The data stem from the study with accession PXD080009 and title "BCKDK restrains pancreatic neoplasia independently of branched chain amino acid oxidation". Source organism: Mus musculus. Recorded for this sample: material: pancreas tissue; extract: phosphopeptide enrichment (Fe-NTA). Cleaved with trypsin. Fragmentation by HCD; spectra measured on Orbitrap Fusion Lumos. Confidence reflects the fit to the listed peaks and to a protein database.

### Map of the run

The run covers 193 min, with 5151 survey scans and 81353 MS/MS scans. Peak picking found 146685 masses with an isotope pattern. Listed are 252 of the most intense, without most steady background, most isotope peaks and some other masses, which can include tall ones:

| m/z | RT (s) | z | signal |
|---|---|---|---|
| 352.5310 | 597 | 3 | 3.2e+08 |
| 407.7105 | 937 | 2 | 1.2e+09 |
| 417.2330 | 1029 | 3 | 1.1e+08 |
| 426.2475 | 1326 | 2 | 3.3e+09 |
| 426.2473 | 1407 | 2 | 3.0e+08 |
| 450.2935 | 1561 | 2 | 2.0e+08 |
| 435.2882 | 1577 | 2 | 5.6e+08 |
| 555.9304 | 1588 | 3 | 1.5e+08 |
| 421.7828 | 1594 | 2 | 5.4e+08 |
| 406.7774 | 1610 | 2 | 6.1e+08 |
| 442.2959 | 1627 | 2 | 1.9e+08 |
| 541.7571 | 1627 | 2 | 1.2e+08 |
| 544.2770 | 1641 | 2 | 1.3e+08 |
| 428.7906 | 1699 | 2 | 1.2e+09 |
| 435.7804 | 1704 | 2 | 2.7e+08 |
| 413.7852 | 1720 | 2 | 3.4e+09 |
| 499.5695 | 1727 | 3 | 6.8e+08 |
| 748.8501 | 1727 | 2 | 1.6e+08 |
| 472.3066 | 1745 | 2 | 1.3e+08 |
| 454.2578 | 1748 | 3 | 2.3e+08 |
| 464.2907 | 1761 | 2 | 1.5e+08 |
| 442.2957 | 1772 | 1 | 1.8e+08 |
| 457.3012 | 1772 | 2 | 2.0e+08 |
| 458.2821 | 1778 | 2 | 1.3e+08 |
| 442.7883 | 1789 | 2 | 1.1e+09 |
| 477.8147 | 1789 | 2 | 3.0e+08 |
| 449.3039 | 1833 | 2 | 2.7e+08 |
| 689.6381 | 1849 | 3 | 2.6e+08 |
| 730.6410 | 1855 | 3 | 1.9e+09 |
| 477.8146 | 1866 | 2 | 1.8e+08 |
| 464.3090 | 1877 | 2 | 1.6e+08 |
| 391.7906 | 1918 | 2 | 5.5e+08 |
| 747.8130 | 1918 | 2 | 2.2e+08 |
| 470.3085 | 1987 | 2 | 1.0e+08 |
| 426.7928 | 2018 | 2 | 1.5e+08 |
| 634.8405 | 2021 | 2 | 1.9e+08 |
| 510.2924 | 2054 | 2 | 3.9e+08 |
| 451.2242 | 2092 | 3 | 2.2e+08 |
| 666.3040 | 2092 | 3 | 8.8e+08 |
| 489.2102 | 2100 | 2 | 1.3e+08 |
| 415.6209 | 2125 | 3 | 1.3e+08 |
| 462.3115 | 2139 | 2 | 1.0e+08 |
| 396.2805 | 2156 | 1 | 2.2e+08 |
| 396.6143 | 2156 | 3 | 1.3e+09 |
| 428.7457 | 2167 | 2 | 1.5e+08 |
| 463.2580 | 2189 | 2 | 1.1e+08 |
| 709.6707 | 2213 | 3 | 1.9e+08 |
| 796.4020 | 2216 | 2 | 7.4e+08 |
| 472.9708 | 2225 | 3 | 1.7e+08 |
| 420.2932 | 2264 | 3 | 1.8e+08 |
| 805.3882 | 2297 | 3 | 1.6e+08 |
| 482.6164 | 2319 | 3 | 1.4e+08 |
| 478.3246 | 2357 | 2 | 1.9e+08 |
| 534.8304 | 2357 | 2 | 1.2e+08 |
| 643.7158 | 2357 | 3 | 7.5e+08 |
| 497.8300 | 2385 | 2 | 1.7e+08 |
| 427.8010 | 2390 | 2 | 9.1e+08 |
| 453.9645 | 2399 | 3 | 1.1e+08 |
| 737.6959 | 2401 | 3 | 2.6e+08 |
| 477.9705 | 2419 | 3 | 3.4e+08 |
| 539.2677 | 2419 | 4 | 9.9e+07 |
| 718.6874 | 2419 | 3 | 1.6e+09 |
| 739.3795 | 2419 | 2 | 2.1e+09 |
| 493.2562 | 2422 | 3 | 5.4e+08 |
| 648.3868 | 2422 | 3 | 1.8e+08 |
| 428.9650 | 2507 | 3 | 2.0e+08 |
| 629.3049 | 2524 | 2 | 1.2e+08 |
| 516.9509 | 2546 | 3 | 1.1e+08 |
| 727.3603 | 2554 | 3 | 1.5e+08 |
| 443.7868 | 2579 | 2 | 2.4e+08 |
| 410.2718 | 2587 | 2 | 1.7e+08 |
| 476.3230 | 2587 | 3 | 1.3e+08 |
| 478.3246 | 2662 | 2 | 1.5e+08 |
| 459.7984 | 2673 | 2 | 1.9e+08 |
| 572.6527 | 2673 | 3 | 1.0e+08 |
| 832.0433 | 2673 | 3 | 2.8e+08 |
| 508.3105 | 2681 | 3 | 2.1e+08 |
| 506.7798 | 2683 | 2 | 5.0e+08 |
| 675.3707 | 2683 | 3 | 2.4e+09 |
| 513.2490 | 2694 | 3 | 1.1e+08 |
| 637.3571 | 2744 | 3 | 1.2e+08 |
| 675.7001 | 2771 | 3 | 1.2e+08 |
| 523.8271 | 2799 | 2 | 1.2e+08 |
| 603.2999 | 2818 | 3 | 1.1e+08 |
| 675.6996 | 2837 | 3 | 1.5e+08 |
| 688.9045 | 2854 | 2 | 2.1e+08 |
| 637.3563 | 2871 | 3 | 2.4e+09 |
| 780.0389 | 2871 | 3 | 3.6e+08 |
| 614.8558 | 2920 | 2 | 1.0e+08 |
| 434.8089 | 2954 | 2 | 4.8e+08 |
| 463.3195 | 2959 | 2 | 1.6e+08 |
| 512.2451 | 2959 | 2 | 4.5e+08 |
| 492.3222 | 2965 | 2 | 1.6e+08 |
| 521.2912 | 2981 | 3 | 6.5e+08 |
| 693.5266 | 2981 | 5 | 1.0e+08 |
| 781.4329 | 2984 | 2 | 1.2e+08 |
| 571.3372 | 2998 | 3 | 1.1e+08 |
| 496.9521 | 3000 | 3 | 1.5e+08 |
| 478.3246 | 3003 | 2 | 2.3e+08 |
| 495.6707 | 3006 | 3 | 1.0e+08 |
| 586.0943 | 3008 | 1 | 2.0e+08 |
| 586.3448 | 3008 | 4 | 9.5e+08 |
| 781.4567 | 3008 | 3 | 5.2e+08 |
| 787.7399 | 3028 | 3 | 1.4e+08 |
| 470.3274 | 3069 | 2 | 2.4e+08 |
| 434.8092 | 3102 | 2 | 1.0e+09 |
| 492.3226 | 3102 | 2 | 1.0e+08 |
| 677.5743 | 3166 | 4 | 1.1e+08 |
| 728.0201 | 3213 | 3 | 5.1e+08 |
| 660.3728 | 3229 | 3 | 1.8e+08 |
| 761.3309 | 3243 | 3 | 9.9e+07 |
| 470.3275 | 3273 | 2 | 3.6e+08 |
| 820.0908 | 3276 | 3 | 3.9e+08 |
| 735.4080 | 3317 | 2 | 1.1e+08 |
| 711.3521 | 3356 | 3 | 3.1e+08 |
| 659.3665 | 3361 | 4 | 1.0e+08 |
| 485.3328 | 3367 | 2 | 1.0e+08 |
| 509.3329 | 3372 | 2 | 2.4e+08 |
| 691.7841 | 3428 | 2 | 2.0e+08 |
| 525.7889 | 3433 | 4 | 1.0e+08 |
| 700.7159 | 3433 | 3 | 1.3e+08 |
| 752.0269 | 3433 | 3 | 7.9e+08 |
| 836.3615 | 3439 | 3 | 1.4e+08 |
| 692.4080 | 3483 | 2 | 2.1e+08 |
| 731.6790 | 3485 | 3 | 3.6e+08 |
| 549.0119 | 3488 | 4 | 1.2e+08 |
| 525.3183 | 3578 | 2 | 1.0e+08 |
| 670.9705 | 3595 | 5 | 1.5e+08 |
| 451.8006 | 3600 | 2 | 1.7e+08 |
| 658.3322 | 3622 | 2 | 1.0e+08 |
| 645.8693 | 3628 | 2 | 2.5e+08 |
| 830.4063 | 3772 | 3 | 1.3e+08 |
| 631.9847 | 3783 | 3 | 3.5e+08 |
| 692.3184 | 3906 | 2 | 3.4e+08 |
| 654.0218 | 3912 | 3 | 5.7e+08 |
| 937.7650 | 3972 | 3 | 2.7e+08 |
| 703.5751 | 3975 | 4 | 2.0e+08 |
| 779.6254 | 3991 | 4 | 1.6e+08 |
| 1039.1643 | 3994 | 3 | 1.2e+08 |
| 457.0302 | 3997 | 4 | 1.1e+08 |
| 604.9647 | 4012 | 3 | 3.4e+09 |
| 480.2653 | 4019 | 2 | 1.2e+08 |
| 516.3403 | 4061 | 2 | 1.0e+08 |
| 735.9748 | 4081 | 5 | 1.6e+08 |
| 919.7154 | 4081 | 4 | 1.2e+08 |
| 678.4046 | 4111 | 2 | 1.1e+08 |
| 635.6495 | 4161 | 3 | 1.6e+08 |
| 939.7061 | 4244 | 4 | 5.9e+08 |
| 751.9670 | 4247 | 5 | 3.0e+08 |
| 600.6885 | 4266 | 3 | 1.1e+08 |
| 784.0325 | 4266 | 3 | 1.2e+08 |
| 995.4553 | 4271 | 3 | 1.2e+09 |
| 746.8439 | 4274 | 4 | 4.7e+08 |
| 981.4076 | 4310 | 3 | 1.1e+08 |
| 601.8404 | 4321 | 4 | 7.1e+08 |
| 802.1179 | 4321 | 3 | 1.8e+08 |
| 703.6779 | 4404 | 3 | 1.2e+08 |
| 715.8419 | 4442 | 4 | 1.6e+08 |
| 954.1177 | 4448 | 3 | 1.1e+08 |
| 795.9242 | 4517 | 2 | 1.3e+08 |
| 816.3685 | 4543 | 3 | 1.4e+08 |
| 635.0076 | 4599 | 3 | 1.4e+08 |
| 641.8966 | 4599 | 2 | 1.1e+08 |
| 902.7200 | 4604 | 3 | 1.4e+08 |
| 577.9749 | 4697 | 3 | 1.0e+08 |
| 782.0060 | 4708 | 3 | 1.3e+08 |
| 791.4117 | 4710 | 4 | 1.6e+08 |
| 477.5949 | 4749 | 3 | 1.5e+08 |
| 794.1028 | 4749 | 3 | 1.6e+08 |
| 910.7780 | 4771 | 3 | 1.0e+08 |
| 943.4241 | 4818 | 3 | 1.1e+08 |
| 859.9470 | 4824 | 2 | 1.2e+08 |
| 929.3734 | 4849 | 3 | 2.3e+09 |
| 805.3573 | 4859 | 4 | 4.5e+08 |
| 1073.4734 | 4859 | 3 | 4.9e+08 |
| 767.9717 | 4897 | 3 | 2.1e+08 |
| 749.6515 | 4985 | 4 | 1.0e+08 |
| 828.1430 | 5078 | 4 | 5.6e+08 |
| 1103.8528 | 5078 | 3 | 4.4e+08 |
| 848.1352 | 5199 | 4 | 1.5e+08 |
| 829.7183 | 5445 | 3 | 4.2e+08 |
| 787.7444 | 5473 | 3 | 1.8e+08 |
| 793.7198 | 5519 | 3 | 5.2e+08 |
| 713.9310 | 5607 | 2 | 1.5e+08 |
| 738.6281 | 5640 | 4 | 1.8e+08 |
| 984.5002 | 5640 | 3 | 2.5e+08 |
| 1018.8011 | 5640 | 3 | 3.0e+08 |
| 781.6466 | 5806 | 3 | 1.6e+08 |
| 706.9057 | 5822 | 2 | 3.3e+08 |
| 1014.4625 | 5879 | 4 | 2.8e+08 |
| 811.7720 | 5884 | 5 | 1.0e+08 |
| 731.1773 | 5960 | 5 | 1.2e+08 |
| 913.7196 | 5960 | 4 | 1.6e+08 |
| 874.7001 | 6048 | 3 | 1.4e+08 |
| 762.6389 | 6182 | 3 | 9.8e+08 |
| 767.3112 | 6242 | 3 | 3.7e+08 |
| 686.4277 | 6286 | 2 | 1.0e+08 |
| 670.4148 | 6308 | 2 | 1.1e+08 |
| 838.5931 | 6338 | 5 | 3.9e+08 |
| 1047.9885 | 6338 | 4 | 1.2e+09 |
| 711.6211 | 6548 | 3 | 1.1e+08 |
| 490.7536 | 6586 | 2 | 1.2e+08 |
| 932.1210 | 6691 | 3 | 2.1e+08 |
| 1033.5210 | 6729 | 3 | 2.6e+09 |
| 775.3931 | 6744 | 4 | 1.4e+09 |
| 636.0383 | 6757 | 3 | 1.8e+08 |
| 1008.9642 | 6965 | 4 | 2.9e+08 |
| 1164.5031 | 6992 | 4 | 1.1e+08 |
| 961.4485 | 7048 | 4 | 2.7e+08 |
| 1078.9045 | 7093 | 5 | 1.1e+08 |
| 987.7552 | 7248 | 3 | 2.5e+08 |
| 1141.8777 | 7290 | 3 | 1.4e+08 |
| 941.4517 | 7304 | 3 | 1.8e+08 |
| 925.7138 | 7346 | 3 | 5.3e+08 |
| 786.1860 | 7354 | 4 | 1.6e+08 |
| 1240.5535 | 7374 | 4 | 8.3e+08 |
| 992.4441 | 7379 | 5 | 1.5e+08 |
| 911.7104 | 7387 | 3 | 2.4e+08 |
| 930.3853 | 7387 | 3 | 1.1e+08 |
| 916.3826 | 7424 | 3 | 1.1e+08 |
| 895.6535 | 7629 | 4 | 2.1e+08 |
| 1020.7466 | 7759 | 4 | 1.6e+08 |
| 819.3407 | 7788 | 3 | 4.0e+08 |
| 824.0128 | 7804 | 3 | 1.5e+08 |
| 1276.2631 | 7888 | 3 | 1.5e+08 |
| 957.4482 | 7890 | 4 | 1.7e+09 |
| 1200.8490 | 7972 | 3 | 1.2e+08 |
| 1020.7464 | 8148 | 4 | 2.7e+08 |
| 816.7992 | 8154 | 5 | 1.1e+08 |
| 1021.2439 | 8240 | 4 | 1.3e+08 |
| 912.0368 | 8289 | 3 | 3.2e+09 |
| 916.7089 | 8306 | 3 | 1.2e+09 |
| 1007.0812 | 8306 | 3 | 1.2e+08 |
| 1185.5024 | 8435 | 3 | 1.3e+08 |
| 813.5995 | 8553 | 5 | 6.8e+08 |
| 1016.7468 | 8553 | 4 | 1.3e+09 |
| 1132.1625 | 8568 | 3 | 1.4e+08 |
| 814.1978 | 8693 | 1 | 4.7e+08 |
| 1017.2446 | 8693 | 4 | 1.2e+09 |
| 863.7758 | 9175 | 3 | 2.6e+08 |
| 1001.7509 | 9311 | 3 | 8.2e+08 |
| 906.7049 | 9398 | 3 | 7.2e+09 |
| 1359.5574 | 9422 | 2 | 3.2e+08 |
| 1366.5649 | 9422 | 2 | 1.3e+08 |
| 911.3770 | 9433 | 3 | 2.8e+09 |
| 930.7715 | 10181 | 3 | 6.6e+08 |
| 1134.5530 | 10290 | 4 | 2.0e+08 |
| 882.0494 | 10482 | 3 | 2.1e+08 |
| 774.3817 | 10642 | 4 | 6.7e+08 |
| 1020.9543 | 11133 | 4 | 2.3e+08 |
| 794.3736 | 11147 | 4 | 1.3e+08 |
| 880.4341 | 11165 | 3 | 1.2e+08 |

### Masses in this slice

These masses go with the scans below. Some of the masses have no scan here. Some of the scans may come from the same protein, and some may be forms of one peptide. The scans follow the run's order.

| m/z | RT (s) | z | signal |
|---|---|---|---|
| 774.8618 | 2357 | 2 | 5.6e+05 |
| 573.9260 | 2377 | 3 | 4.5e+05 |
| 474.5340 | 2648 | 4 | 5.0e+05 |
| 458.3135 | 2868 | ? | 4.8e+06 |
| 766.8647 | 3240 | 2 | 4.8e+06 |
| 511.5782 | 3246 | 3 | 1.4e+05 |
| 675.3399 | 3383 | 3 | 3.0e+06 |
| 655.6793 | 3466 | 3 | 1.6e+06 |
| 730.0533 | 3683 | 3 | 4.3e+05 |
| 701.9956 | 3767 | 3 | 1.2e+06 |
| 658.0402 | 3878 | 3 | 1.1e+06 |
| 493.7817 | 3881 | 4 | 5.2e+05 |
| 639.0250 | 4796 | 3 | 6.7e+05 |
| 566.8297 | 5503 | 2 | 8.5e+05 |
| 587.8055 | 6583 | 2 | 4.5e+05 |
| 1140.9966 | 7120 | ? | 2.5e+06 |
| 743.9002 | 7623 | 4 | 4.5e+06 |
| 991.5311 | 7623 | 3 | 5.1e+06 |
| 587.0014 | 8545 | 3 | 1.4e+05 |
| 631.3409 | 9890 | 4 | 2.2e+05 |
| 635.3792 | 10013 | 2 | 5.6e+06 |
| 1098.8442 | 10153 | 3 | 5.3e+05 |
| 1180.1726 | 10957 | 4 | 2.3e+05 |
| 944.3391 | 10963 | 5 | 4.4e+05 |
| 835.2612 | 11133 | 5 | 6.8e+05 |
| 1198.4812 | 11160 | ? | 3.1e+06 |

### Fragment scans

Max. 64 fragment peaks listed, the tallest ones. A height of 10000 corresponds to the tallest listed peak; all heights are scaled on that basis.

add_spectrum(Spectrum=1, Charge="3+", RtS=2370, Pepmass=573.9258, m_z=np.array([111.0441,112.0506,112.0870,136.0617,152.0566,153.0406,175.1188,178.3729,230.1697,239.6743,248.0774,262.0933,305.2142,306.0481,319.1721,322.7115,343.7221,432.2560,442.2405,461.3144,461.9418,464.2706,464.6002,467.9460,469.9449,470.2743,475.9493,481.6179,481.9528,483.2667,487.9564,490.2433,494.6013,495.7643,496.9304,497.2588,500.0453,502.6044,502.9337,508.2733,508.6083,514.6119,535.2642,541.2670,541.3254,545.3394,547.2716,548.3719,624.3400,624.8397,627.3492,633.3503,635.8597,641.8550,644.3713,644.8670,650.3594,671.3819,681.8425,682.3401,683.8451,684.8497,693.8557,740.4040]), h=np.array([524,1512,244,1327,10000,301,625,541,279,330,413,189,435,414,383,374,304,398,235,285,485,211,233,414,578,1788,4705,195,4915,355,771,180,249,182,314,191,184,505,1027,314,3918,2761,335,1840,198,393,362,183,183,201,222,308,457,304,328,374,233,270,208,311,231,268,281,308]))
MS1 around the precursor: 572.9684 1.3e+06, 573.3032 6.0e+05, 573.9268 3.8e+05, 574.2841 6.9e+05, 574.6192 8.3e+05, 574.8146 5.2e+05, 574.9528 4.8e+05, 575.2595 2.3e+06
Candidate sequences: {"(tmtpro)-RS(ph)RS(ph)GS(ph)IIGSR": "90%"}
From: Serine/arginine-rich splicing factor 7 (Srsf7, Q8BL97)
What each peak is: 112.09 imm(R-NH3) | 175.12 y1 | 305.21 intact tag | 319.17 y3 | 343.72 b3-H3PO4^2+ | 432.26 y4 | 461.31 b1 | 541.27 prec-H3PO4^3+ | 545.34 y5 | 671.38 y7-H3PO4

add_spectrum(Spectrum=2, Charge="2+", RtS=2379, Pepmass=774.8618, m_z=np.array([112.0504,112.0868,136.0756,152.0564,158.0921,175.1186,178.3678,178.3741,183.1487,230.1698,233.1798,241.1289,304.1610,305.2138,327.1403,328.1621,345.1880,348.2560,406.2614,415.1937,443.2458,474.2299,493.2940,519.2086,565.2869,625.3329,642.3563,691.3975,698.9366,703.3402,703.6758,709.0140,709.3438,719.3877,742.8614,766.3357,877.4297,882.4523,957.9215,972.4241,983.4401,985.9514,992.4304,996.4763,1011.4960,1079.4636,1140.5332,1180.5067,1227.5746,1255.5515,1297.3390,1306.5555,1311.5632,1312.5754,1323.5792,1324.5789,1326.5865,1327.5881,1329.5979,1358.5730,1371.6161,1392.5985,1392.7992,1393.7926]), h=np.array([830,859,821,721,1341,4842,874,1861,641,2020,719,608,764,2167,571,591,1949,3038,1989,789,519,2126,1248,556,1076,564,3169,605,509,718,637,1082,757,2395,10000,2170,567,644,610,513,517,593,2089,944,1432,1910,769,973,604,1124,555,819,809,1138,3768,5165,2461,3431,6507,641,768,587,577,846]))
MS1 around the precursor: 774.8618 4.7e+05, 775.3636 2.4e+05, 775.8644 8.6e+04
Candidate sequences: {"(tmtpro)-TSPEYEESM(ox)R": "99%"}
From: Endoplasmic reticulum resident protein 27 (Erp27, Q9D8U3)
What each peak is: 112.09 imm(R-NH3) | 136.08 imm(Y) | 158.09 y1-NH3 | 175.12 y1 | 305.21 intact tag | 345.19 y3-CH4SO | 406.26 b1 | 474.23 y4-CH4SO | 493.29 b2 | 691.40 a4 | 719.39 b4 | 742.86 prec-CH4SO^2+ | 766.34 y6-CH4SO | 882.45 b5 | 992.43 y8-CH4SO | 1011.50 b6 | 1079.46 y9-CH4SO | 1140.53 b7 | 1227.57 b8

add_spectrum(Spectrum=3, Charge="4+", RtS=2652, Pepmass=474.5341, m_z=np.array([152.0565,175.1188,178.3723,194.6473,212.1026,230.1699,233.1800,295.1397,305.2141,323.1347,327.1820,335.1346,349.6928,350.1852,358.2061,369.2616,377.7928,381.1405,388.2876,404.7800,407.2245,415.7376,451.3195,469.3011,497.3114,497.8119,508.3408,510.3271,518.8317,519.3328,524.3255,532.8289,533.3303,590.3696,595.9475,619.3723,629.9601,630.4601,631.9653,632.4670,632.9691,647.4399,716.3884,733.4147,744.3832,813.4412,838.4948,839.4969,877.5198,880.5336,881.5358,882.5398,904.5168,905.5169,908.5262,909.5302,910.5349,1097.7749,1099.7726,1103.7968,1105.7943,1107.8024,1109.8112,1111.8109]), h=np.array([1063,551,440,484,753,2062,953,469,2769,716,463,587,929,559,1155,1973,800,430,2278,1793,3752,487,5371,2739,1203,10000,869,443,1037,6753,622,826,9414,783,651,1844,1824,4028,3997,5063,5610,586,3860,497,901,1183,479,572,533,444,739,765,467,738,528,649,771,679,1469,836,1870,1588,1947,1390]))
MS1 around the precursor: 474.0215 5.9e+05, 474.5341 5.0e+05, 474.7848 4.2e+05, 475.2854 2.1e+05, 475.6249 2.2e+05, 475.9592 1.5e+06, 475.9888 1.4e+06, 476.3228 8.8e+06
Candidate sequences: no confident match

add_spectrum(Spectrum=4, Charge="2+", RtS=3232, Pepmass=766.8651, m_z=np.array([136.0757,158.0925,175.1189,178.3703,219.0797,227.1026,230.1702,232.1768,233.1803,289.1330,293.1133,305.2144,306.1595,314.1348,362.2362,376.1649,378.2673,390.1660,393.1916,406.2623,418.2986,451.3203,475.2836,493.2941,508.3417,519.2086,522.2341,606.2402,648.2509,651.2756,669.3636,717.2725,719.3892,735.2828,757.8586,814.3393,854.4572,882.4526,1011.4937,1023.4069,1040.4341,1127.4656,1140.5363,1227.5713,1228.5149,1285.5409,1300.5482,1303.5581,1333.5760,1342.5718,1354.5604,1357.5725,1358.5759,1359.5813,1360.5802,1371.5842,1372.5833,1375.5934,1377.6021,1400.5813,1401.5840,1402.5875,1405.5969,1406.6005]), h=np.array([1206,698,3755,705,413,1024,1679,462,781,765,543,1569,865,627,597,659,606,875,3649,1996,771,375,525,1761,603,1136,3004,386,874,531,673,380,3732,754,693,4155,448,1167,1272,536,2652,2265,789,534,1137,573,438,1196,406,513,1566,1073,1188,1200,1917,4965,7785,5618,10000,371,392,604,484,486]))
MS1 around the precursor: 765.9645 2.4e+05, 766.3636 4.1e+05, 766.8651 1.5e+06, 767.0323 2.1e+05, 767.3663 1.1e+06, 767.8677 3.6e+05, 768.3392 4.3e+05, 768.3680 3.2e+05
Compared with scan 2, the neutral mass is about 15.99 Da lighter. The peaks in common include scan 2's b1, b2, b4, b5, b6, b7, b8 and y1.
Candidate sequences: {"(tmtpro)-TSPEYEESMR": "99%"}
From: Endoplasmic reticulum resident protein 27 (Erp27, Q9D8U3)
What each peak is: 136.08 imm(Y) | 158.09 y1-NH3 | 175.12 y1 | 289.13 y2-NH3 | 305.21 intact tag | 306.16 y2 | 314.13 internal SPE | 376.16 y3-NH3 | 378.27 a1 | 390.17 internal PEY | 393.19 y3 | 406.26 b1 | 475.28 b2-H2O | 493.29 b2 | 519.21 internal PEYE | 522.23 y4 | 648.25 internal PEYEE | 651.28 y5 | 719.39 b4 | 735.28 internal PEYEES | 757.86 prec-H2O^2+ | 814.34 y6 | 854.46 a5 | 882.45 b5 | 1011.49 b6 | 1023.41 y8-NH3 | 1040.43 y8 | 1127.47 y9 | 1140.54 b7 | 1227.57 b8

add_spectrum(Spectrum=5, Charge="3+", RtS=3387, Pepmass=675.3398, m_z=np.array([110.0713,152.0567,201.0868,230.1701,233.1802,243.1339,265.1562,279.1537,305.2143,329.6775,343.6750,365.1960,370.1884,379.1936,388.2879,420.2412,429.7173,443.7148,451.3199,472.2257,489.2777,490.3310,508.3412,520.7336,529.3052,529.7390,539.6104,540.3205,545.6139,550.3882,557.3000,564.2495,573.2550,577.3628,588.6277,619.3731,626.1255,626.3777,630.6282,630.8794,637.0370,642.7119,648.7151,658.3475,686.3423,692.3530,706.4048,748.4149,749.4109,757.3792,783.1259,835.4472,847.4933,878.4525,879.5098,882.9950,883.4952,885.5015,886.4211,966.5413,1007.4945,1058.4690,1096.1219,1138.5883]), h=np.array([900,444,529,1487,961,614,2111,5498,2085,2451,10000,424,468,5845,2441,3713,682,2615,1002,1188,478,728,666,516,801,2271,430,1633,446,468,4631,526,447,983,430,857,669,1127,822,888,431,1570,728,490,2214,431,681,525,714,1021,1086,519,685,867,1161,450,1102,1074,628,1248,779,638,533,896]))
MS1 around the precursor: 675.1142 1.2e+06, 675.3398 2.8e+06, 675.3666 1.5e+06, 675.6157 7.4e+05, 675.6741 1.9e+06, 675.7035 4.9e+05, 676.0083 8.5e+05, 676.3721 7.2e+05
Candidate sequences: {"(tmtpro)-DHEAEGDSGK(tmtpro)EEL": "99%"}
From: Endoplasmic reticulum resident protein 27 (Erp27, Q9D8U3)
What each peak is: 110.07 imm(H) | 201.09 internal EA | 243.13 y2-H2O | 279.15 b2^2+ | 305.21 intact tag | 343.68 b3^2+ | 370.19 b4-H2O^2+ | 379.19 b4^2+ | 420.24 b1 | 443.71 b5^2+ | 472.23 b6^2+ | 490.33 internal GK(tmtpro) | 520.73 b7-H2O^2+ | 529.31 a2 | 529.74 b7^2+ | 557.30 b2 | 564.25 b8-H2O^2+ | 573.26 b8^2+ | 577.36 internal SGK(tmtpro) | 619.37 internal GK(tmtpro)E | 658.35 a3 | 686.34 b3 | 706.40 internal SGK(tmtpro)E | 748.41 internal GK(tmtpro)EE | 757.38 b4 | 879.51 y5 | 886.42 b5 | 966.54 y6 | 1058.47 b7 | 1138.59 y8

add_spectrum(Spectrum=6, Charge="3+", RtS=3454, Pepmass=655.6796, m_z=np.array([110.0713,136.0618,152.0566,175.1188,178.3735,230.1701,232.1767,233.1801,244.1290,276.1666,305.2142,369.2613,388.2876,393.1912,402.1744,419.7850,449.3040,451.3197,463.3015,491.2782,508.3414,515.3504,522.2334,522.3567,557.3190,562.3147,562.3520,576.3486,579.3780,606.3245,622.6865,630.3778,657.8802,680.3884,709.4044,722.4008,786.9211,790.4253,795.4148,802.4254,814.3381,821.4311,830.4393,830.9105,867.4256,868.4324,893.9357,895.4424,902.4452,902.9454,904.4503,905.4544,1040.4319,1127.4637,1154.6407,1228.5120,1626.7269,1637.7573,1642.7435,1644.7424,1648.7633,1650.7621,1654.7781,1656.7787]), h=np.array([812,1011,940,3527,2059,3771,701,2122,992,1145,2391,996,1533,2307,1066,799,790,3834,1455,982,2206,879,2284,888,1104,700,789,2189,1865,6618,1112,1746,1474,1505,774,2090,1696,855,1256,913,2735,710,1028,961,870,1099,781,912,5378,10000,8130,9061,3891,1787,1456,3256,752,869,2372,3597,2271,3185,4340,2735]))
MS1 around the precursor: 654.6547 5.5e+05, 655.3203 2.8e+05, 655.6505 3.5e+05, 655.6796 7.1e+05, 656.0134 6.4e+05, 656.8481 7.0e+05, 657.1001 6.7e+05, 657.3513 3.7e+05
Relative to scan 4, this peptide measures about 432.30 Da heavier. Recurring here: that scan's y1, y3, y4, y6, y8 and y9.
Candidate sequences: {"(tmtpro)-K(tmtpro)TSPEYEESMR": "99%"}
From: Endoplasmic reticulum resident protein 27 (Erp27, Q9D8U3)
What each peak is: 175.12 y1 | 305.21 intact tag | 369.26 b1^2+ | 393.19 y3 | 419.79 b2^2+ | 463.30 b3^2+ | 522.23 y4 | 576.35 b5^2+ | 657.88 b6^2+ | 722.40 b7^2+ | 786.92 b8^2+ | 814.34 y6 | 821.43 b9-H2O^2+ | 830.44 b9^2+ | 1040.43 y8 | 1127.46 y9 | 1228.51 y10

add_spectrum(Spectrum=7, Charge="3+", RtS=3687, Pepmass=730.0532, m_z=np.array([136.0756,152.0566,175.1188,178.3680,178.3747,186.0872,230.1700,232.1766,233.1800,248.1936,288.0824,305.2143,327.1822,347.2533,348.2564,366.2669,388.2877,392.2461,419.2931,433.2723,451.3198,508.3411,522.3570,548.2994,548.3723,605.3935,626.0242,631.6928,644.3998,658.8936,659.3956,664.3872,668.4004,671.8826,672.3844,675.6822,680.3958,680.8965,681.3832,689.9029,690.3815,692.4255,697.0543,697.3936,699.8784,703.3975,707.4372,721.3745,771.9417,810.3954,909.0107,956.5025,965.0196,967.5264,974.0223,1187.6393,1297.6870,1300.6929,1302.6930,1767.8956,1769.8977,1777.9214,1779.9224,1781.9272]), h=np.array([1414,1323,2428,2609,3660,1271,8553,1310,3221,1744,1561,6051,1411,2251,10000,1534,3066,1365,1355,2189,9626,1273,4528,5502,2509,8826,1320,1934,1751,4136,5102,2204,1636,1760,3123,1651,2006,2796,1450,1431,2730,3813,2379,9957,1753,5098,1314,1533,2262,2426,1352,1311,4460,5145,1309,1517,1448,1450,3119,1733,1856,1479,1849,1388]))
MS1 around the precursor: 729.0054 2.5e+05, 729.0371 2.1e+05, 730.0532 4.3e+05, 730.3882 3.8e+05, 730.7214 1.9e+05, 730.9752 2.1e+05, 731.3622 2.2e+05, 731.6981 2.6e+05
Candidate sequences: {"(tmtpro)-QDGES(ph)YK(tmtpro)SPGK(tmtpro)": "99%"}
From: Junctional adhesion molecule C (Jam3, Q9D8B7)
What each peak is: 136.08 imm(Y) | 305.21 intact tag | 433.27 b1 | 451.32 y1 | 508.34 y2 | 548.30 b2 | 605.39 y3 | 644.40 y6^2+ | 692.43 y4 | 697.39 prec-H3PO4^3+ | 699.88 b7-H3PO4^2+ | 771.94 y9-H3PO4^2+

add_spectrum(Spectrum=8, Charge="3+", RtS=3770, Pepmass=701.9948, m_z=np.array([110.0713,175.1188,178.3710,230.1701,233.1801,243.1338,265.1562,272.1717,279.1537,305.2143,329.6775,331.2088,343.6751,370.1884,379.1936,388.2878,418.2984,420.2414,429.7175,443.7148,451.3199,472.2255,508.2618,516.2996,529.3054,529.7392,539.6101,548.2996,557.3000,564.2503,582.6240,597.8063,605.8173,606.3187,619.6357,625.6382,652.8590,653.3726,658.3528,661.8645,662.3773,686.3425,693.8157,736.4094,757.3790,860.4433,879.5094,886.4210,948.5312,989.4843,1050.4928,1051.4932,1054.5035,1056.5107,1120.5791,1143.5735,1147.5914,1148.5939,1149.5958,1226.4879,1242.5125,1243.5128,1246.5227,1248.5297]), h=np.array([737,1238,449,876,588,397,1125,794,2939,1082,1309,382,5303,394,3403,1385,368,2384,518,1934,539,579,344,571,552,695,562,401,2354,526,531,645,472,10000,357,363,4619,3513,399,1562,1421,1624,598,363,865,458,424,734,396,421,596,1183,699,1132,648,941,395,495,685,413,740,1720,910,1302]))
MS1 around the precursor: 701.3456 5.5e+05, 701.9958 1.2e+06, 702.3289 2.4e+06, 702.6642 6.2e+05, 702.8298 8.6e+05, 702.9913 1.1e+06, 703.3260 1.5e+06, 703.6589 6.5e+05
Compared with scan 5, the neutral mass is about 79.97 Da heavier. Shared peaks include that scan's b3^2+, b4, b4^2+, b5, b5^2+, b6^2+, b7^2+ and y5.
Candidate sequences: {"(tmtpro)-DHEAEGDS(ph)GK(tmtpro)EEL": "99%"}
From: Endoplasmic reticulum resident protein 27 (Erp27, Q9D8U3)
What each peak is: 110.07 imm(H) | 243.13 y2-H2O | 279.15 b2^2+ | 305.21 intact tag | 343.68 b3^2+ | 370.19 b4-H2O^2+ | 379.19 b4^2+ | 420.24 b1 | 443.71 b5^2+ | 472.23 b6^2+ | 529.31 a2 | 529.74 b7^2+ | 557.30 b2 | 564.25 b8-H3PO4^2+ | 658.35 a3 | 686.34 b3 | 757.38 b4 | 879.51 y5 | 886.42 b5 | 948.53 y6-H3PO4 | 1120.58 y8-H3PO4

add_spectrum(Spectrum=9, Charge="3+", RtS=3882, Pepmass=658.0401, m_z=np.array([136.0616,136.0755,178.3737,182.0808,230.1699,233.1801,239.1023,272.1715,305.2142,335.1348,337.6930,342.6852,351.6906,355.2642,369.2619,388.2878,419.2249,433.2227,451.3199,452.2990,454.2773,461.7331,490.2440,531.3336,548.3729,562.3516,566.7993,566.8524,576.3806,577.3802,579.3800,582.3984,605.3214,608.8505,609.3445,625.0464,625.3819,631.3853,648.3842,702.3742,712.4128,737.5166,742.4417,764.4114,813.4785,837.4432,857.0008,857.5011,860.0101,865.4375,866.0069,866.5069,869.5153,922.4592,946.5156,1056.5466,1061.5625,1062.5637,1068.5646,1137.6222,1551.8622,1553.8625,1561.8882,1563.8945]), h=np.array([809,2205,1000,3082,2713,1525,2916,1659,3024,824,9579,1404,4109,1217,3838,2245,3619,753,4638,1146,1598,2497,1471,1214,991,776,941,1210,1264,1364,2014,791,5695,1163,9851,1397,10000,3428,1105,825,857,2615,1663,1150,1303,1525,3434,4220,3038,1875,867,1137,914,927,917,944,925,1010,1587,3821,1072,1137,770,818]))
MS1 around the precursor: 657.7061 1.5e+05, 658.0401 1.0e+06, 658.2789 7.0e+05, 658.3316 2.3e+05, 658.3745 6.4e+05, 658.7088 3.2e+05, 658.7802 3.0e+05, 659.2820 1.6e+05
Candidate sequences: {"(tmtpro)-K(tmtpro)PS(ph)SAAYQK(tmtpro)": "90%", "(tmtpro)-K(tmtpro)PSS(ph)AAYQK(tmtpro)": "5%"}
From: Syndecan-2 (Sdc2, P43407)
What each peak is, assuming the first: 136.08 imm(Y) | 305.21 intact tag | 369.26 b1^2+ | 451.32 y1 | 452.30 b3-H3PO4^2+ | 531.33 b5-H3PO4^2+ | 562.35 y2-NH3 | 566.85 b6-H3PO4^2+ | 579.38 y2 | 625.38 prec-H3PO4^3+ | 648.38 b7-H3PO4^2+ | 712.41 b8-H3PO4^2+ | 737.52 b1 | 742.44 y3 | 813.48 y4 | 1137.62 y8-H3PO4

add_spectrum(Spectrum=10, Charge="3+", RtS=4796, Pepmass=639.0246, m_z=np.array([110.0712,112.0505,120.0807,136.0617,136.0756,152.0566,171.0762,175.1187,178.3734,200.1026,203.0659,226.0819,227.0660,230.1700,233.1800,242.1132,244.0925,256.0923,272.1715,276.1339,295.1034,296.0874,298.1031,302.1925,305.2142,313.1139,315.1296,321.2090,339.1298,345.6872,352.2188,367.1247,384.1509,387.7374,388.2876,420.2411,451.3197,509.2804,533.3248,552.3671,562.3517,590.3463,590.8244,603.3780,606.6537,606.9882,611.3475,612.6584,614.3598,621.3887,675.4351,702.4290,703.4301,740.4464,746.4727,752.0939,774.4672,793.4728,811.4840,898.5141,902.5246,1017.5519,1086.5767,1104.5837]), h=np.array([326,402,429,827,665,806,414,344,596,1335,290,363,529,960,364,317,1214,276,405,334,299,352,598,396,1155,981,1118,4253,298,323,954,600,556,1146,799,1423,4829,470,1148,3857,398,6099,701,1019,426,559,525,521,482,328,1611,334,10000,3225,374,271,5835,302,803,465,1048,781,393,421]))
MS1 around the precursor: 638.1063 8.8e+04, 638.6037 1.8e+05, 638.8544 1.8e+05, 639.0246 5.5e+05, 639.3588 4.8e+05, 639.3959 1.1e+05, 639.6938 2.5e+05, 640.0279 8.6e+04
Candidate sequences: {"(tmtpro)-DLGLAQDSATSTK(tmtpro)": "99%"}
From: 3-hydroxyisobutyrate dehydrogenase, mitochondrial (Hibadh, Q99L13)
What each peak is: 200.10 internal AQ | 203.07 internal DS | 244.09 internal QD | 305.21 intact tag | 315.13 internal AQD | 420.24 b1 | 451.32 y1 | 533.32 b2 | 552.37 y2 | 562.35 a3 | 590.35 b3 | 621.39 y3-H2O | 675.44 a4 | 703.43 b4 | 740.45 y4 | 746.47 a5 | 774.47 b5 | 793.47 y5-H2O | 811.48 y5 | 898.51 y6 | 902.52 b6 | 1017.55 b7 | 1086.58 b8-H2O | 1104.58 b8

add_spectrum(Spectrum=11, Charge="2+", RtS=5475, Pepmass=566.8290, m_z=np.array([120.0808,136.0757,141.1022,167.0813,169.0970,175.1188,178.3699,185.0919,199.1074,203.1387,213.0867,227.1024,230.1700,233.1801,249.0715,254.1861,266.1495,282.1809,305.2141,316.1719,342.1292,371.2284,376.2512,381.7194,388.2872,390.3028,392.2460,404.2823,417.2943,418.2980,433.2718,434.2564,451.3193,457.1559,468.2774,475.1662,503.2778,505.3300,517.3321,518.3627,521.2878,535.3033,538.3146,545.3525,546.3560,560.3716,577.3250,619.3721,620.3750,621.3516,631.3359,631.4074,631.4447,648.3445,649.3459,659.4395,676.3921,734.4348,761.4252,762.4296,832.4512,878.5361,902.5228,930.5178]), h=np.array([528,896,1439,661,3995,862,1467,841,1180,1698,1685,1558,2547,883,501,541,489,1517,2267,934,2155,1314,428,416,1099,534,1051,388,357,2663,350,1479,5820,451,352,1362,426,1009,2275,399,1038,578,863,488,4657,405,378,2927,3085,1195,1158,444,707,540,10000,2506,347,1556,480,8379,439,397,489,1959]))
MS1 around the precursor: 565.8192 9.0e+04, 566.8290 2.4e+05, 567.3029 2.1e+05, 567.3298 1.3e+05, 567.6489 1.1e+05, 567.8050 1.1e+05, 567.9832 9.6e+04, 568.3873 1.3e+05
Candidate sequences: {"(tmtpro)-ESQLPALA": "95%"}
From: Endoplasmic reticulum resident protein 27 (Erp27, Q9D8U3)
What each peak is: 203.14 y2 | 282.18 internal LPA | 305.21 intact tag | 371.23 y4 | 434.26 b1 | 503.28 b2-H2O | 521.29 b2 | 621.35 a3 | 631.34 b3-H2O | 649.35 b3 | 734.43 a4 | 762.43 b4 | 902.52 a6 | 930.52 b6

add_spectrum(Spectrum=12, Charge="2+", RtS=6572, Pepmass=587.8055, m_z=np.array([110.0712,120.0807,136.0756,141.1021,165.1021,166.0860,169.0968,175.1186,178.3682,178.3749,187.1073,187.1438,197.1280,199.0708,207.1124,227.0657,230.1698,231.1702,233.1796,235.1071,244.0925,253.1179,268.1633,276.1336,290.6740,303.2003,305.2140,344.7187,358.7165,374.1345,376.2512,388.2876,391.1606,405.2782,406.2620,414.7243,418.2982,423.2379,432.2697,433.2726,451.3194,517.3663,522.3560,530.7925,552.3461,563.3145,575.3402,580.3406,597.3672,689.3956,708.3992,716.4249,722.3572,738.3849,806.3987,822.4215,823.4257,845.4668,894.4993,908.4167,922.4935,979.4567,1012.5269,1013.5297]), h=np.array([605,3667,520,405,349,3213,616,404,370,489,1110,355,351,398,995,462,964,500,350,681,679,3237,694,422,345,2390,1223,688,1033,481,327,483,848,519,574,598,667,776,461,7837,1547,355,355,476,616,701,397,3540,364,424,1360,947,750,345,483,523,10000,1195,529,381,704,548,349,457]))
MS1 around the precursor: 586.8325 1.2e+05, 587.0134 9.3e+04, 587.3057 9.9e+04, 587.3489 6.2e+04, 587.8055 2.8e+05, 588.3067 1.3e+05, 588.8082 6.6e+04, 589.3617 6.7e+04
Candidate sequences: {"(tmtpro)-QFQDVSF": "99%"}
From: Endoplasmic reticulum resident protein 27 (Erp27, Q9D8U3)
What each peak is: 120.08 imm(F) | 166.09 y1 | 169.10 internal VS-H2O | 187.11 internal VS | 235.11 y2-H2O | 244.09 internal QD | 253.12 y2 | 276.13 internal FQ | 305.21 intact tag | 391.16 internal FQD | 405.28 a1 | 433.27 b1 | 552.35 a2 | 563.31 b2-NH3 | 580.34 b2 | 708.40 b3 | 806.40 b4-NH3 | 823.43 b4 | 894.50 a5 | 922.49 b5

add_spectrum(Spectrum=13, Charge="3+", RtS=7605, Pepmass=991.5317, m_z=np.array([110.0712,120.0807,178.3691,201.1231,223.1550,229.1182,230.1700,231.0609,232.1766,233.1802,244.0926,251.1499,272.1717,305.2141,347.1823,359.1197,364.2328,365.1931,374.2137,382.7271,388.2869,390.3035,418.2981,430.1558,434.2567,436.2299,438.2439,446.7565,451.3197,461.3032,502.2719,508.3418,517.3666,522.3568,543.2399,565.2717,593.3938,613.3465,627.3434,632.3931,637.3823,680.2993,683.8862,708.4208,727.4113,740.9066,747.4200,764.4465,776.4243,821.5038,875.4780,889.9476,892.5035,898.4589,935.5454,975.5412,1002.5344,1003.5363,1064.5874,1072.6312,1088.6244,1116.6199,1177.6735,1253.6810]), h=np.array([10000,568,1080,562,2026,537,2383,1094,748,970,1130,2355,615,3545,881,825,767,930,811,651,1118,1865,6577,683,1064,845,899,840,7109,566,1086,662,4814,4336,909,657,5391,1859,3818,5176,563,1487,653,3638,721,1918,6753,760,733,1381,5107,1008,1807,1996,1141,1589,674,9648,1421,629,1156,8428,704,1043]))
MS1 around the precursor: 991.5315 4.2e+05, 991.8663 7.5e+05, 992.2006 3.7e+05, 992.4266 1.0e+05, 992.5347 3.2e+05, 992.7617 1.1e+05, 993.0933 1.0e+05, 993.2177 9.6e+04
Candidate sequences: {"(tmtpro)-LVDDQQLHLNAEDIENLDAAK(tmtpro)": "99%"}
From: Endoplasmic reticulum resident protein 27 (Erp27, Q9D8U3)
What each peak is: 110.07 imm(H) | 201.12 internal DI-CO | 223.16 internal LH-CO | 229.12 internal DI | 231.06 internal DD | 244.09 internal DQ | 251.15 internal LH | 305.21 intact tag | 359.12 internal DDQ | 364.23 internal LHL | 365.19 internal HLN | 390.30 a1 | 418.30 b1 | 430.16 internal NAED | 436.23 internal HLNA | 451.32 y1 | 517.37 b2 | 522.36 y2 | 593.39 y3 | 627.34 b8^2+ | 632.39 b3 | 683.89 b9^2+ | 708.42 y4 | 740.91 b10^2+ | 747.42 b4 | 776.42 b11^2+ | 821.50 y5 | 875.48 b5 | 889.95 b13-NH3^2+ | 898.46 b13^2+ | 935.55 y6 | 975.54 a6 | 1003.54 b6 | 1064.59 y7 | 1088.62 a7 | 1116.62 b7 | 1177.67 y8 | 1253.68 b8

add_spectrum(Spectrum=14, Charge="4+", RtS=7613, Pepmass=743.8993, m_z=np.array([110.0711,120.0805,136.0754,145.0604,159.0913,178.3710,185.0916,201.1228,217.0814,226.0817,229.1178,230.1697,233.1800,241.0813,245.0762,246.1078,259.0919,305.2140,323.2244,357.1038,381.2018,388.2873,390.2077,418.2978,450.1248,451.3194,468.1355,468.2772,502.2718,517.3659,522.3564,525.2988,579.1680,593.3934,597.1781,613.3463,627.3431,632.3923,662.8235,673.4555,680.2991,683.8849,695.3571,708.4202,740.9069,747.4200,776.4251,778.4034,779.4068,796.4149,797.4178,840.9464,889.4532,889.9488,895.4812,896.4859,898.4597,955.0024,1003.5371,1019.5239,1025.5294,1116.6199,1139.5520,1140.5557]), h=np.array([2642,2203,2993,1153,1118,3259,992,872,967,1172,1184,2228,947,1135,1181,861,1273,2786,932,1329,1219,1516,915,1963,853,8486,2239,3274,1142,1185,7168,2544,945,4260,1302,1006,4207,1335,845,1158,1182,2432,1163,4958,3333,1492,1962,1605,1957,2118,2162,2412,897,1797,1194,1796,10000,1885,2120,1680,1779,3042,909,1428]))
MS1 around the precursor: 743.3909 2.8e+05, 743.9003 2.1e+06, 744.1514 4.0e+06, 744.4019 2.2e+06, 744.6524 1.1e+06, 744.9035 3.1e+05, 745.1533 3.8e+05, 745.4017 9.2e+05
The same neutral mass as scan 13, in a different charge state and at about the same time. Shared peaks include that scan's b9^2+, b10^2+, b11^2+, b13^2+, y1, y2, y3 and y4.
Candidate sequences: {"(tmtpro)-LVDDQQLHLNAEDIENLDAAK(tmtpro)": "99%"}
From: Endoplasmic reticulum resident protein 27 (Erp27, Q9D8U3)
What each peak is: 110.07 imm(H) | 201.12 internal DI-CO | 217.08 internal ED-CO | 229.12 internal DI | 245.08 internal ED | 305.21 intact tag | 418.30 b1 | 451.32 y1 | 468.28 y6^2+ | 517.37 b2 | 522.36 y2 | 593.39 y3 | 627.34 b8^2+ | 632.39 b3 | 683.88 b9^2+ | 708.42 y4 | 740.91 b10^2+ | 747.42 b4 | 776.43 b11^2+ | 840.95 b12^2+ | 889.45 b13-H2O^2+ | 889.95 b13-NH3^2+ | 898.46 b13^2+ | 955.00 b14^2+ | 1003.54 b6 | 1019.52 b15^2+ | 1116.62 b7

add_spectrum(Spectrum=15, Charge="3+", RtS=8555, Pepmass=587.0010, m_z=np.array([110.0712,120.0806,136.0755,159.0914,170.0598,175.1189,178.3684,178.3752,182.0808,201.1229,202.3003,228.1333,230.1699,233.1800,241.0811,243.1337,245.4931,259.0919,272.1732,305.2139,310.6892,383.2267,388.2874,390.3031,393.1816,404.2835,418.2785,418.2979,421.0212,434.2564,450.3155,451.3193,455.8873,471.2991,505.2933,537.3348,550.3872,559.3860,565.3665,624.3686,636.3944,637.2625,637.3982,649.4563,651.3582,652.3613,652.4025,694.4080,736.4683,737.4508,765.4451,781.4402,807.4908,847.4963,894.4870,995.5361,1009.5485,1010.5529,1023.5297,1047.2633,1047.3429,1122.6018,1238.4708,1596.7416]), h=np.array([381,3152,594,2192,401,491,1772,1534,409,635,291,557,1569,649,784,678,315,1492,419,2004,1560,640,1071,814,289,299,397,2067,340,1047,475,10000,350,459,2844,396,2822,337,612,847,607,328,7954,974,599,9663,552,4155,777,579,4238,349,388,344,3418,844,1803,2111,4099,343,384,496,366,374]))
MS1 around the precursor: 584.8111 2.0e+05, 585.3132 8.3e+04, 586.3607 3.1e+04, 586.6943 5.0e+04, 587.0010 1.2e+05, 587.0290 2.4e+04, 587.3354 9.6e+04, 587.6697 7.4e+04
Candidate sequences: {"(tmtpro)-EAFLEEVWK(tmtpro)": "99%"}
From: Valine--tRNA ligase (Vars1, Q9Z1Q9)
What each peak is: 120.08 imm(F) | 159.09 imm(W) | 241.08 internal EE-H2O | 243.13 internal LE | 259.09 internal EE | 305.21 intact tag | 310.69 y2-NH3^2+ | 434.26 b1 | 451.32 y1 | 505.29 b2 | 624.37 a3 | 637.40 y2 | 652.36 b3 | 736.47 y3 | 737.45 a4 | 765.45 b4 | 847.50 y4-H2O | 894.49 b5 | 995.54 a6 | 1023.53 b6 | 1122.60 b7

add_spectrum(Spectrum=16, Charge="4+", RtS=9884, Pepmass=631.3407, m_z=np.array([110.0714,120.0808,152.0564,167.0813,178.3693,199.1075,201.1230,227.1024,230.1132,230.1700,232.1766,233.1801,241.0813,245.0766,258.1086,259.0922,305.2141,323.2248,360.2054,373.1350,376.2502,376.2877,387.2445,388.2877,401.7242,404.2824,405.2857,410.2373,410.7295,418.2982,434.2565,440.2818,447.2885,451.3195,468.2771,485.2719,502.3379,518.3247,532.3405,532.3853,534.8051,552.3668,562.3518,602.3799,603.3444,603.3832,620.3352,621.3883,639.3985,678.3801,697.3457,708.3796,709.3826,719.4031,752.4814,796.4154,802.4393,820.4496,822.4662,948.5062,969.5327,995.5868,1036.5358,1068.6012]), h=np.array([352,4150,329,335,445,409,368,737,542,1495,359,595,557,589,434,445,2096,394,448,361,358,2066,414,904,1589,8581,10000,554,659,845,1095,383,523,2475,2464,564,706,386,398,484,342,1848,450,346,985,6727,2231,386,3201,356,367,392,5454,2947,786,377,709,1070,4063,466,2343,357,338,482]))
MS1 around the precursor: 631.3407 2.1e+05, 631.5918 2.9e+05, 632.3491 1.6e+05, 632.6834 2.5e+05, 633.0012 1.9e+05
Candidate sequences: {"(tmtpro)-AAFDIFVLGAEDGC(cam)ISTK(tmtpro)": "99%"}
From: Troponin C, slow skeletal and cardiac muscles (Tnnc1, P19123)
What each peak is: 120.08 imm(F) | 258.11 internal GAE | 305.21 intact tag | 373.14 internal GAED | 376.25 b1 | 447.29 b2 | 451.32 y1 | 485.27 y6^2+ | 552.37 y2 | 621.39 y3-H2O | 639.40 y3 | 709.38 b4 | 752.48 y4 | 822.47 b5 | 969.53 b6 | 1068.60 b7

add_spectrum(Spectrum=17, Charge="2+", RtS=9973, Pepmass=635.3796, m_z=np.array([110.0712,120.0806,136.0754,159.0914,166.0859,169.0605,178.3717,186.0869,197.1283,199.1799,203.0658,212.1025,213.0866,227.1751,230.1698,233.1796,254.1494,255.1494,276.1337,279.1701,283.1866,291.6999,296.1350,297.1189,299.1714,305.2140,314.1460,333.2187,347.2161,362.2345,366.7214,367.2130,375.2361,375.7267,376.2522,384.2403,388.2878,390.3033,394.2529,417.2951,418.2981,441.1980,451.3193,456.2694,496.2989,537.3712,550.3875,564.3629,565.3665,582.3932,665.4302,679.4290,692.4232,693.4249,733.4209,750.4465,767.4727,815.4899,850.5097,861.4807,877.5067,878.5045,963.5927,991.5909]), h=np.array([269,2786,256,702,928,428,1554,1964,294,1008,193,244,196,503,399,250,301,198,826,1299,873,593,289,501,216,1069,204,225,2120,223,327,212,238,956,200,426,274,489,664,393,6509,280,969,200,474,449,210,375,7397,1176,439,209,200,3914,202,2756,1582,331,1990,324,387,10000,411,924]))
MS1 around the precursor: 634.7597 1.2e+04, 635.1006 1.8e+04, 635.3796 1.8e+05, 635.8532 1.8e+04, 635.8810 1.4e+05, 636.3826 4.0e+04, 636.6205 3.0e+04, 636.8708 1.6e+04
Candidate sequences: {"(tmtpro)-LFQGQILF": "99%"}
From: Endoplasmic reticulum resident protein 27 (Erp27, Q9D8U3)
What each peak is: 120.08 imm(F) | 166.09 y1 | 186.09 internal QG | 199.18 internal IL-CO | 227.18 internal IL | 276.13 internal FQ | 279.17 y2 | 299.17 internal GQI | 305.21 intact tag | 314.15 internal QGQ | 390.30 a1 | 418.30 b1 | 537.37 a2 | 565.37 b2 | 665.43 a3 | 693.42 b3 | 733.42 b4-NH3 | 750.45 b4 | 850.51 a5 | 861.48 b5-NH3 | 878.50 b5 | 963.59 a6 | 991.59 b6

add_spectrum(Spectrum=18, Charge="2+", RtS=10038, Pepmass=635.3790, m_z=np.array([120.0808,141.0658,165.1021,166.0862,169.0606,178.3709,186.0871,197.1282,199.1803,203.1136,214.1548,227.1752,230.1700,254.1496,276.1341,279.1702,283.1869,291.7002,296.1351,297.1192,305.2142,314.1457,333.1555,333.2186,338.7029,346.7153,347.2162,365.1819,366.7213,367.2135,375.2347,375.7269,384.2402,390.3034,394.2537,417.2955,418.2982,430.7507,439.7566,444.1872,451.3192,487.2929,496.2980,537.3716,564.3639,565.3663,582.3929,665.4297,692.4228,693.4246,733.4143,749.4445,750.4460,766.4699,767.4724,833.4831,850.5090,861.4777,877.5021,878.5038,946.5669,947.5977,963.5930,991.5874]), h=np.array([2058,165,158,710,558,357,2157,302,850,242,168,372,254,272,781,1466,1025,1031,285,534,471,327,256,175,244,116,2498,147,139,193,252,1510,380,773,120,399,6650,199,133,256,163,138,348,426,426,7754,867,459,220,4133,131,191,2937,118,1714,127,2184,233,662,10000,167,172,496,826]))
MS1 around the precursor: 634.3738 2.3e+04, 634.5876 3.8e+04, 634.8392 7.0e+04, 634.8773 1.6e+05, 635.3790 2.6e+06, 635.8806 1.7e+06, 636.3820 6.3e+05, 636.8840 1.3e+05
Same precursor as scan 17. The peaks in common include scan 17's b1, b2, b3, b4, b5, b6, y1 and y2.
Candidate sequences: {"(tmtpro)-LFQGQILF": "99%"}
From: Endoplasmic reticulum resident protein 27 (Erp27, Q9D8U3)
What each peak is: 120.08 imm(F) | 166.09 y1 | 186.09 internal QG | 199.18 internal IL-CO | 227.18 internal IL | 276.13 internal FQ | 279.17 y2 | 305.21 intact tag | 314.15 internal QGQ | 333.16 internal FQG | 390.30 a1 | 418.30 b1 | 537.37 a2 | 565.37 b2 | 665.43 a3 | 693.42 b3 | 733.41 b4-NH3 | 750.45 b4 | 850.51 a5 | 861.48 b5-NH3 | 878.50 b5 | 963.59 a6 | 991.59 b6

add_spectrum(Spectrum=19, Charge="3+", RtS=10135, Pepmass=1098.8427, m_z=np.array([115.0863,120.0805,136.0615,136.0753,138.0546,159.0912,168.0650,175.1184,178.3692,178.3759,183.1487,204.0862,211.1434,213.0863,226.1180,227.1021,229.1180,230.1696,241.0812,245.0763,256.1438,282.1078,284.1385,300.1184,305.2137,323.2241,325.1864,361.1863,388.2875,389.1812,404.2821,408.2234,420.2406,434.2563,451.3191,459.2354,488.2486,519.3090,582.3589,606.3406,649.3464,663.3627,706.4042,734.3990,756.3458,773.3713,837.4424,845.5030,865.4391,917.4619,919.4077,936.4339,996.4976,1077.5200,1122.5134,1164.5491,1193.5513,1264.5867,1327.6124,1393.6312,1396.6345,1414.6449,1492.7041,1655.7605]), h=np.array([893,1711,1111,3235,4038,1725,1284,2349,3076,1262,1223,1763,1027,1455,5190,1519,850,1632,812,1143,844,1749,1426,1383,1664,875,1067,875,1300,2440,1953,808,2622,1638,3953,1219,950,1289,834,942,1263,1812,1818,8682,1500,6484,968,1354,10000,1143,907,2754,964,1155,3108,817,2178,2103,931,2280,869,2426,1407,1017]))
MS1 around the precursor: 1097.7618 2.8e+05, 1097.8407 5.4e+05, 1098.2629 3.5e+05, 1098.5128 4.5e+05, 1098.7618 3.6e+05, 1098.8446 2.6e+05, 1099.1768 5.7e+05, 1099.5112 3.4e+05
Candidate sequences: {"(tmtpro)-DVSGAMPDSYSPQYVEAAWYPWWER": "99%"}
From: Valine--tRNA ligase (Vars1, Q9Z1Q9)
What each peak is: 136.08 imm(Y) | 159.09 imm(W) | 175.12 y1 | 213.09 internal PD | 226.12 internal PQ | 229.12 internal VE | 256.14 internal PW-CO | 282.11 internal PDS-H2O | 284.14 internal PW | 300.12 internal PDS | 305.21 intact tag | 389.18 internal PQY | 420.24 b1 | 488.25 internal PQYV | 519.31 b2 | 606.34 b3 | 663.36 b4 | 706.40 a5 | 734.40 b5 | 756.35 y5-NH3 | 773.37 y5 | 837.44 a6 | 865.44 b6 | 919.41 y6-NH3 | 936.43 y6 | 1077.52 b8 | 1122.51 y7 | 1164.55 b9 | 1193.55 y8 | 1264.59 y9 | 1327.61 b10 | 1393.63 y10 | 1396.63 b11-H2O | 1414.64 b11 | 1492.70 y11 | 1655.76 y12

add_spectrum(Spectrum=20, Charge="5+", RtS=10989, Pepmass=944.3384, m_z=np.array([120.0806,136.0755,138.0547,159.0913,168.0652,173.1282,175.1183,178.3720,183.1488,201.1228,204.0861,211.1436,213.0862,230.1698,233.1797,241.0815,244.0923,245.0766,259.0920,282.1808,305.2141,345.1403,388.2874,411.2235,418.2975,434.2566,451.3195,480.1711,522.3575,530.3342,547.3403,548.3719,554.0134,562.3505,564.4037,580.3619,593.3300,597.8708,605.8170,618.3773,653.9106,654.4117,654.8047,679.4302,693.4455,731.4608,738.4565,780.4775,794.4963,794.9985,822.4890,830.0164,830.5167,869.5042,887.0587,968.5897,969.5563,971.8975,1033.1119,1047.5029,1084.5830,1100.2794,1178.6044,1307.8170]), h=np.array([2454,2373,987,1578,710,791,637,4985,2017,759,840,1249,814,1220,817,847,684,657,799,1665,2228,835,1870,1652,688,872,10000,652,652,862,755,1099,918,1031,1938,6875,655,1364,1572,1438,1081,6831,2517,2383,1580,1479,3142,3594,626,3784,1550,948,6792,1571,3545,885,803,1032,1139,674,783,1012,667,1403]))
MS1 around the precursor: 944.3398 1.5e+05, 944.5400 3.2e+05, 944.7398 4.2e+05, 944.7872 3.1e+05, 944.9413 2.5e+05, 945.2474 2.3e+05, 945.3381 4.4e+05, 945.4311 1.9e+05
Candidate sequences: {"(tmtpro)-LK(tmtpro)ESQLPALAIYESVDDK(tmtpro)WDTLPIAEVTVEK(tmtpro)": "90%"}
From: Endoplasmic reticulum resident protein 27 (Erp27, Q9D8U3)
What each peak is: 136.08 imm(Y) | 159.09 imm(W) | 173.13 internal VT-CO | 183.15 internal LP-CO | 201.12 internal VT | 211.14 internal LP | 282.18 internal LPA | 305.21 intact tag | 345.14 internal ESQ | 411.22 internal PIAE | 418.30 b1 | 451.32 y1 | 562.35 y2-H2O | 580.36 y2 | 597.87 b5^2+ | 654.41 b6^2+ | 679.43 y3 | 738.46 b8^2+ | 780.48 y4 | 795.00 b9^2+ | 830.52 b10^2+ | 887.06 b11^2+ | 968.59 b12^2+ | 971.90 b18^3+ | 1033.11 b13^2+ | 1307.82 b6

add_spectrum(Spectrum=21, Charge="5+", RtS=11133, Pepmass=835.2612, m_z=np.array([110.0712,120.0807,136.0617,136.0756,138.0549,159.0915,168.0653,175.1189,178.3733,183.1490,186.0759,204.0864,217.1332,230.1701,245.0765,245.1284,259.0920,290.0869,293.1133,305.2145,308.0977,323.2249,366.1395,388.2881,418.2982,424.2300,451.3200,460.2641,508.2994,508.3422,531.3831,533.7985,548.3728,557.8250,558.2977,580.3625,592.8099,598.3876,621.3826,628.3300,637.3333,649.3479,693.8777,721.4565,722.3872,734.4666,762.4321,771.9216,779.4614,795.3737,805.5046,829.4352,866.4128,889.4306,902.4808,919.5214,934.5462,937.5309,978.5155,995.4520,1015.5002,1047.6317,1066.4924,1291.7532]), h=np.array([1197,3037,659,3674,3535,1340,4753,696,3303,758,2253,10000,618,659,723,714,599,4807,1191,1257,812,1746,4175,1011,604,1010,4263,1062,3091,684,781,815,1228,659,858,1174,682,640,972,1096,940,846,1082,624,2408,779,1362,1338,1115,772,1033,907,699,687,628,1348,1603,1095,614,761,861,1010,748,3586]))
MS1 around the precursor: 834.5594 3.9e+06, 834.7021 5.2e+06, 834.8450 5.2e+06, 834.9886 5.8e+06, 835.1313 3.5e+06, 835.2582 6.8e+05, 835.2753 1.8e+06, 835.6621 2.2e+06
Relative to scan 20, this peptide measures about 545.39 Da lighter. The peaks in common include scan 20's y1 and y2. Shifted by that mass: scan 20's b6 to 762.43 (b4 here).
Candidate sequences: {"(tmtpro)-ESQLPALAIYESVDDK(tmtpro)WDTLPIAEVTVEK(tmtpro)": "60%", "none of these": "40%"}
From: Endoplasmic reticulum resident protein 27 (Erp27, Q9D8U3), if the peptide is right
What each peak is: 136.08 imm(Y) | 159.09 imm(W) | 305.21 intact tag | 451.32 y1 | 580.36 y2 | 649.35 b3 | 762.43 b4

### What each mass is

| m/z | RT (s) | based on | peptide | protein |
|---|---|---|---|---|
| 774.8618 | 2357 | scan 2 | (tmtpro)-TSPEYEESM(ox)R | Erp27 |
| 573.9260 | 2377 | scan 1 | (tmtpro)-RS(ph)RS(ph)GS(ph)IIGSR | Srsf7 |
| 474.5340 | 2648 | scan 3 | unlabelled | - |
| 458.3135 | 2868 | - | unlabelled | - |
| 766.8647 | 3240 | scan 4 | (tmtpro)-TSPEYEESMR | Erp27 |
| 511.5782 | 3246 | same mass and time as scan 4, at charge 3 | (tmtpro)-TSPEYEESMR | Erp27 |
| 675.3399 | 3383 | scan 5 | (tmtpro)-DHEAEGDSGK(tmtpro)EEL | Erp27 |
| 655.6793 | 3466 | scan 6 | (tmtpro)-K(tmtpro)TSPEYEESMR | Erp27 |
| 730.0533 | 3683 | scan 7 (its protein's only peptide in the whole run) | (tmtpro)-QDGES(ph)YK(tmtpro)SPGK(tmtpro) | Jam3 (rests on one peptide) |
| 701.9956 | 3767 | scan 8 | (tmtpro)-DHEAEGDS(ph)GK(tmtpro)EEL | Erp27 |
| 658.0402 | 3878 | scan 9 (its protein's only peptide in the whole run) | (tmtpro)-K(tmtpro)PS(ph)SAAYQK(tmtpro) (site uncertain) | Sdc2 (rests on one peptide) |
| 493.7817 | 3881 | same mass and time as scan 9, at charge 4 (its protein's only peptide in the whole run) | (tmtpro)-K(tmtpro)PS(ph)SAAYQK(tmtpro) (site uncertain) | Sdc2 (rests on one peptide) |
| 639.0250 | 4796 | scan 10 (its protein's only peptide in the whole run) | (tmtpro)-DLGLAQDSATSTK(tmtpro) | Hibadh (rests on one peptide) |
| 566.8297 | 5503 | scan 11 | (tmtpro)-ESQLPALA | Erp27 |
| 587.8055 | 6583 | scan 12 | (tmtpro)-QFQDVSF | Erp27 |
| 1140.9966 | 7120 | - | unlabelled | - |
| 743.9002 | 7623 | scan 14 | (tmtpro)-LVDDQQLHLNAEDIENLDAAK(tmtpro) | Erp27 |
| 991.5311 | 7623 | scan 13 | (tmtpro)-LVDDQQLHLNAEDIENLDAAK(tmtpro) | Erp27 |
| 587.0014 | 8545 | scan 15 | (tmtpro)-EAFLEEVWK(tmtpro) | Vars1 |
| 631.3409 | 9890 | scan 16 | (tmtpro)-AAFDIFVLGAEDGC(cam)ISTK(tmtpro) | Tnnc1 |
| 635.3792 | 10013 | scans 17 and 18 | (tmtpro)-LFQGQILF | Erp27 |
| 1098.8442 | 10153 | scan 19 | (tmtpro)-DVSGAMPDSYSPQYVEAAWYPWWER | Vars1 |
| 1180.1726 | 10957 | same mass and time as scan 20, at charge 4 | (tmtpro)-LK(tmtpro)ESQLPALAIYESVDDK(tmtpro)WDTLPIAEVTVEK(tmtpro) | Erp27 |
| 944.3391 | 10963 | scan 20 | (tmtpro)-LK(tmtpro)ESQLPALAIYESVDDK(tmtpro)WDTLPIAEVTVEK(tmtpro) | Erp27 |
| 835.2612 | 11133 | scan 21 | (tmtpro)-ESQLPALAIYESVDDK(tmtpro)WDTLPIAEVTVEK(tmtpro) (uncertain) | Erp27, if the peptide is right |
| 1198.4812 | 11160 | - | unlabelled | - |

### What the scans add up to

- Scans 2, 4, 5, 6, 8, 11, 12, 13, 14, 17, 18 and 20: 8 peptides of Endoplasmic reticulum resident protein 27 (Erp27, Q9D8U3). These scans cover residues 81-87, 111-131, 170-180, 188-195, 214-244 and 260-272 of its 272 residues. Scan 21 may belong here too.
- Scans 15 and 19: 2 peptides of Valine--tRNA ligase (Vars1, Q9Z1Q9). These scans cover residues 290-314 and 409-417 of its 1263 residues.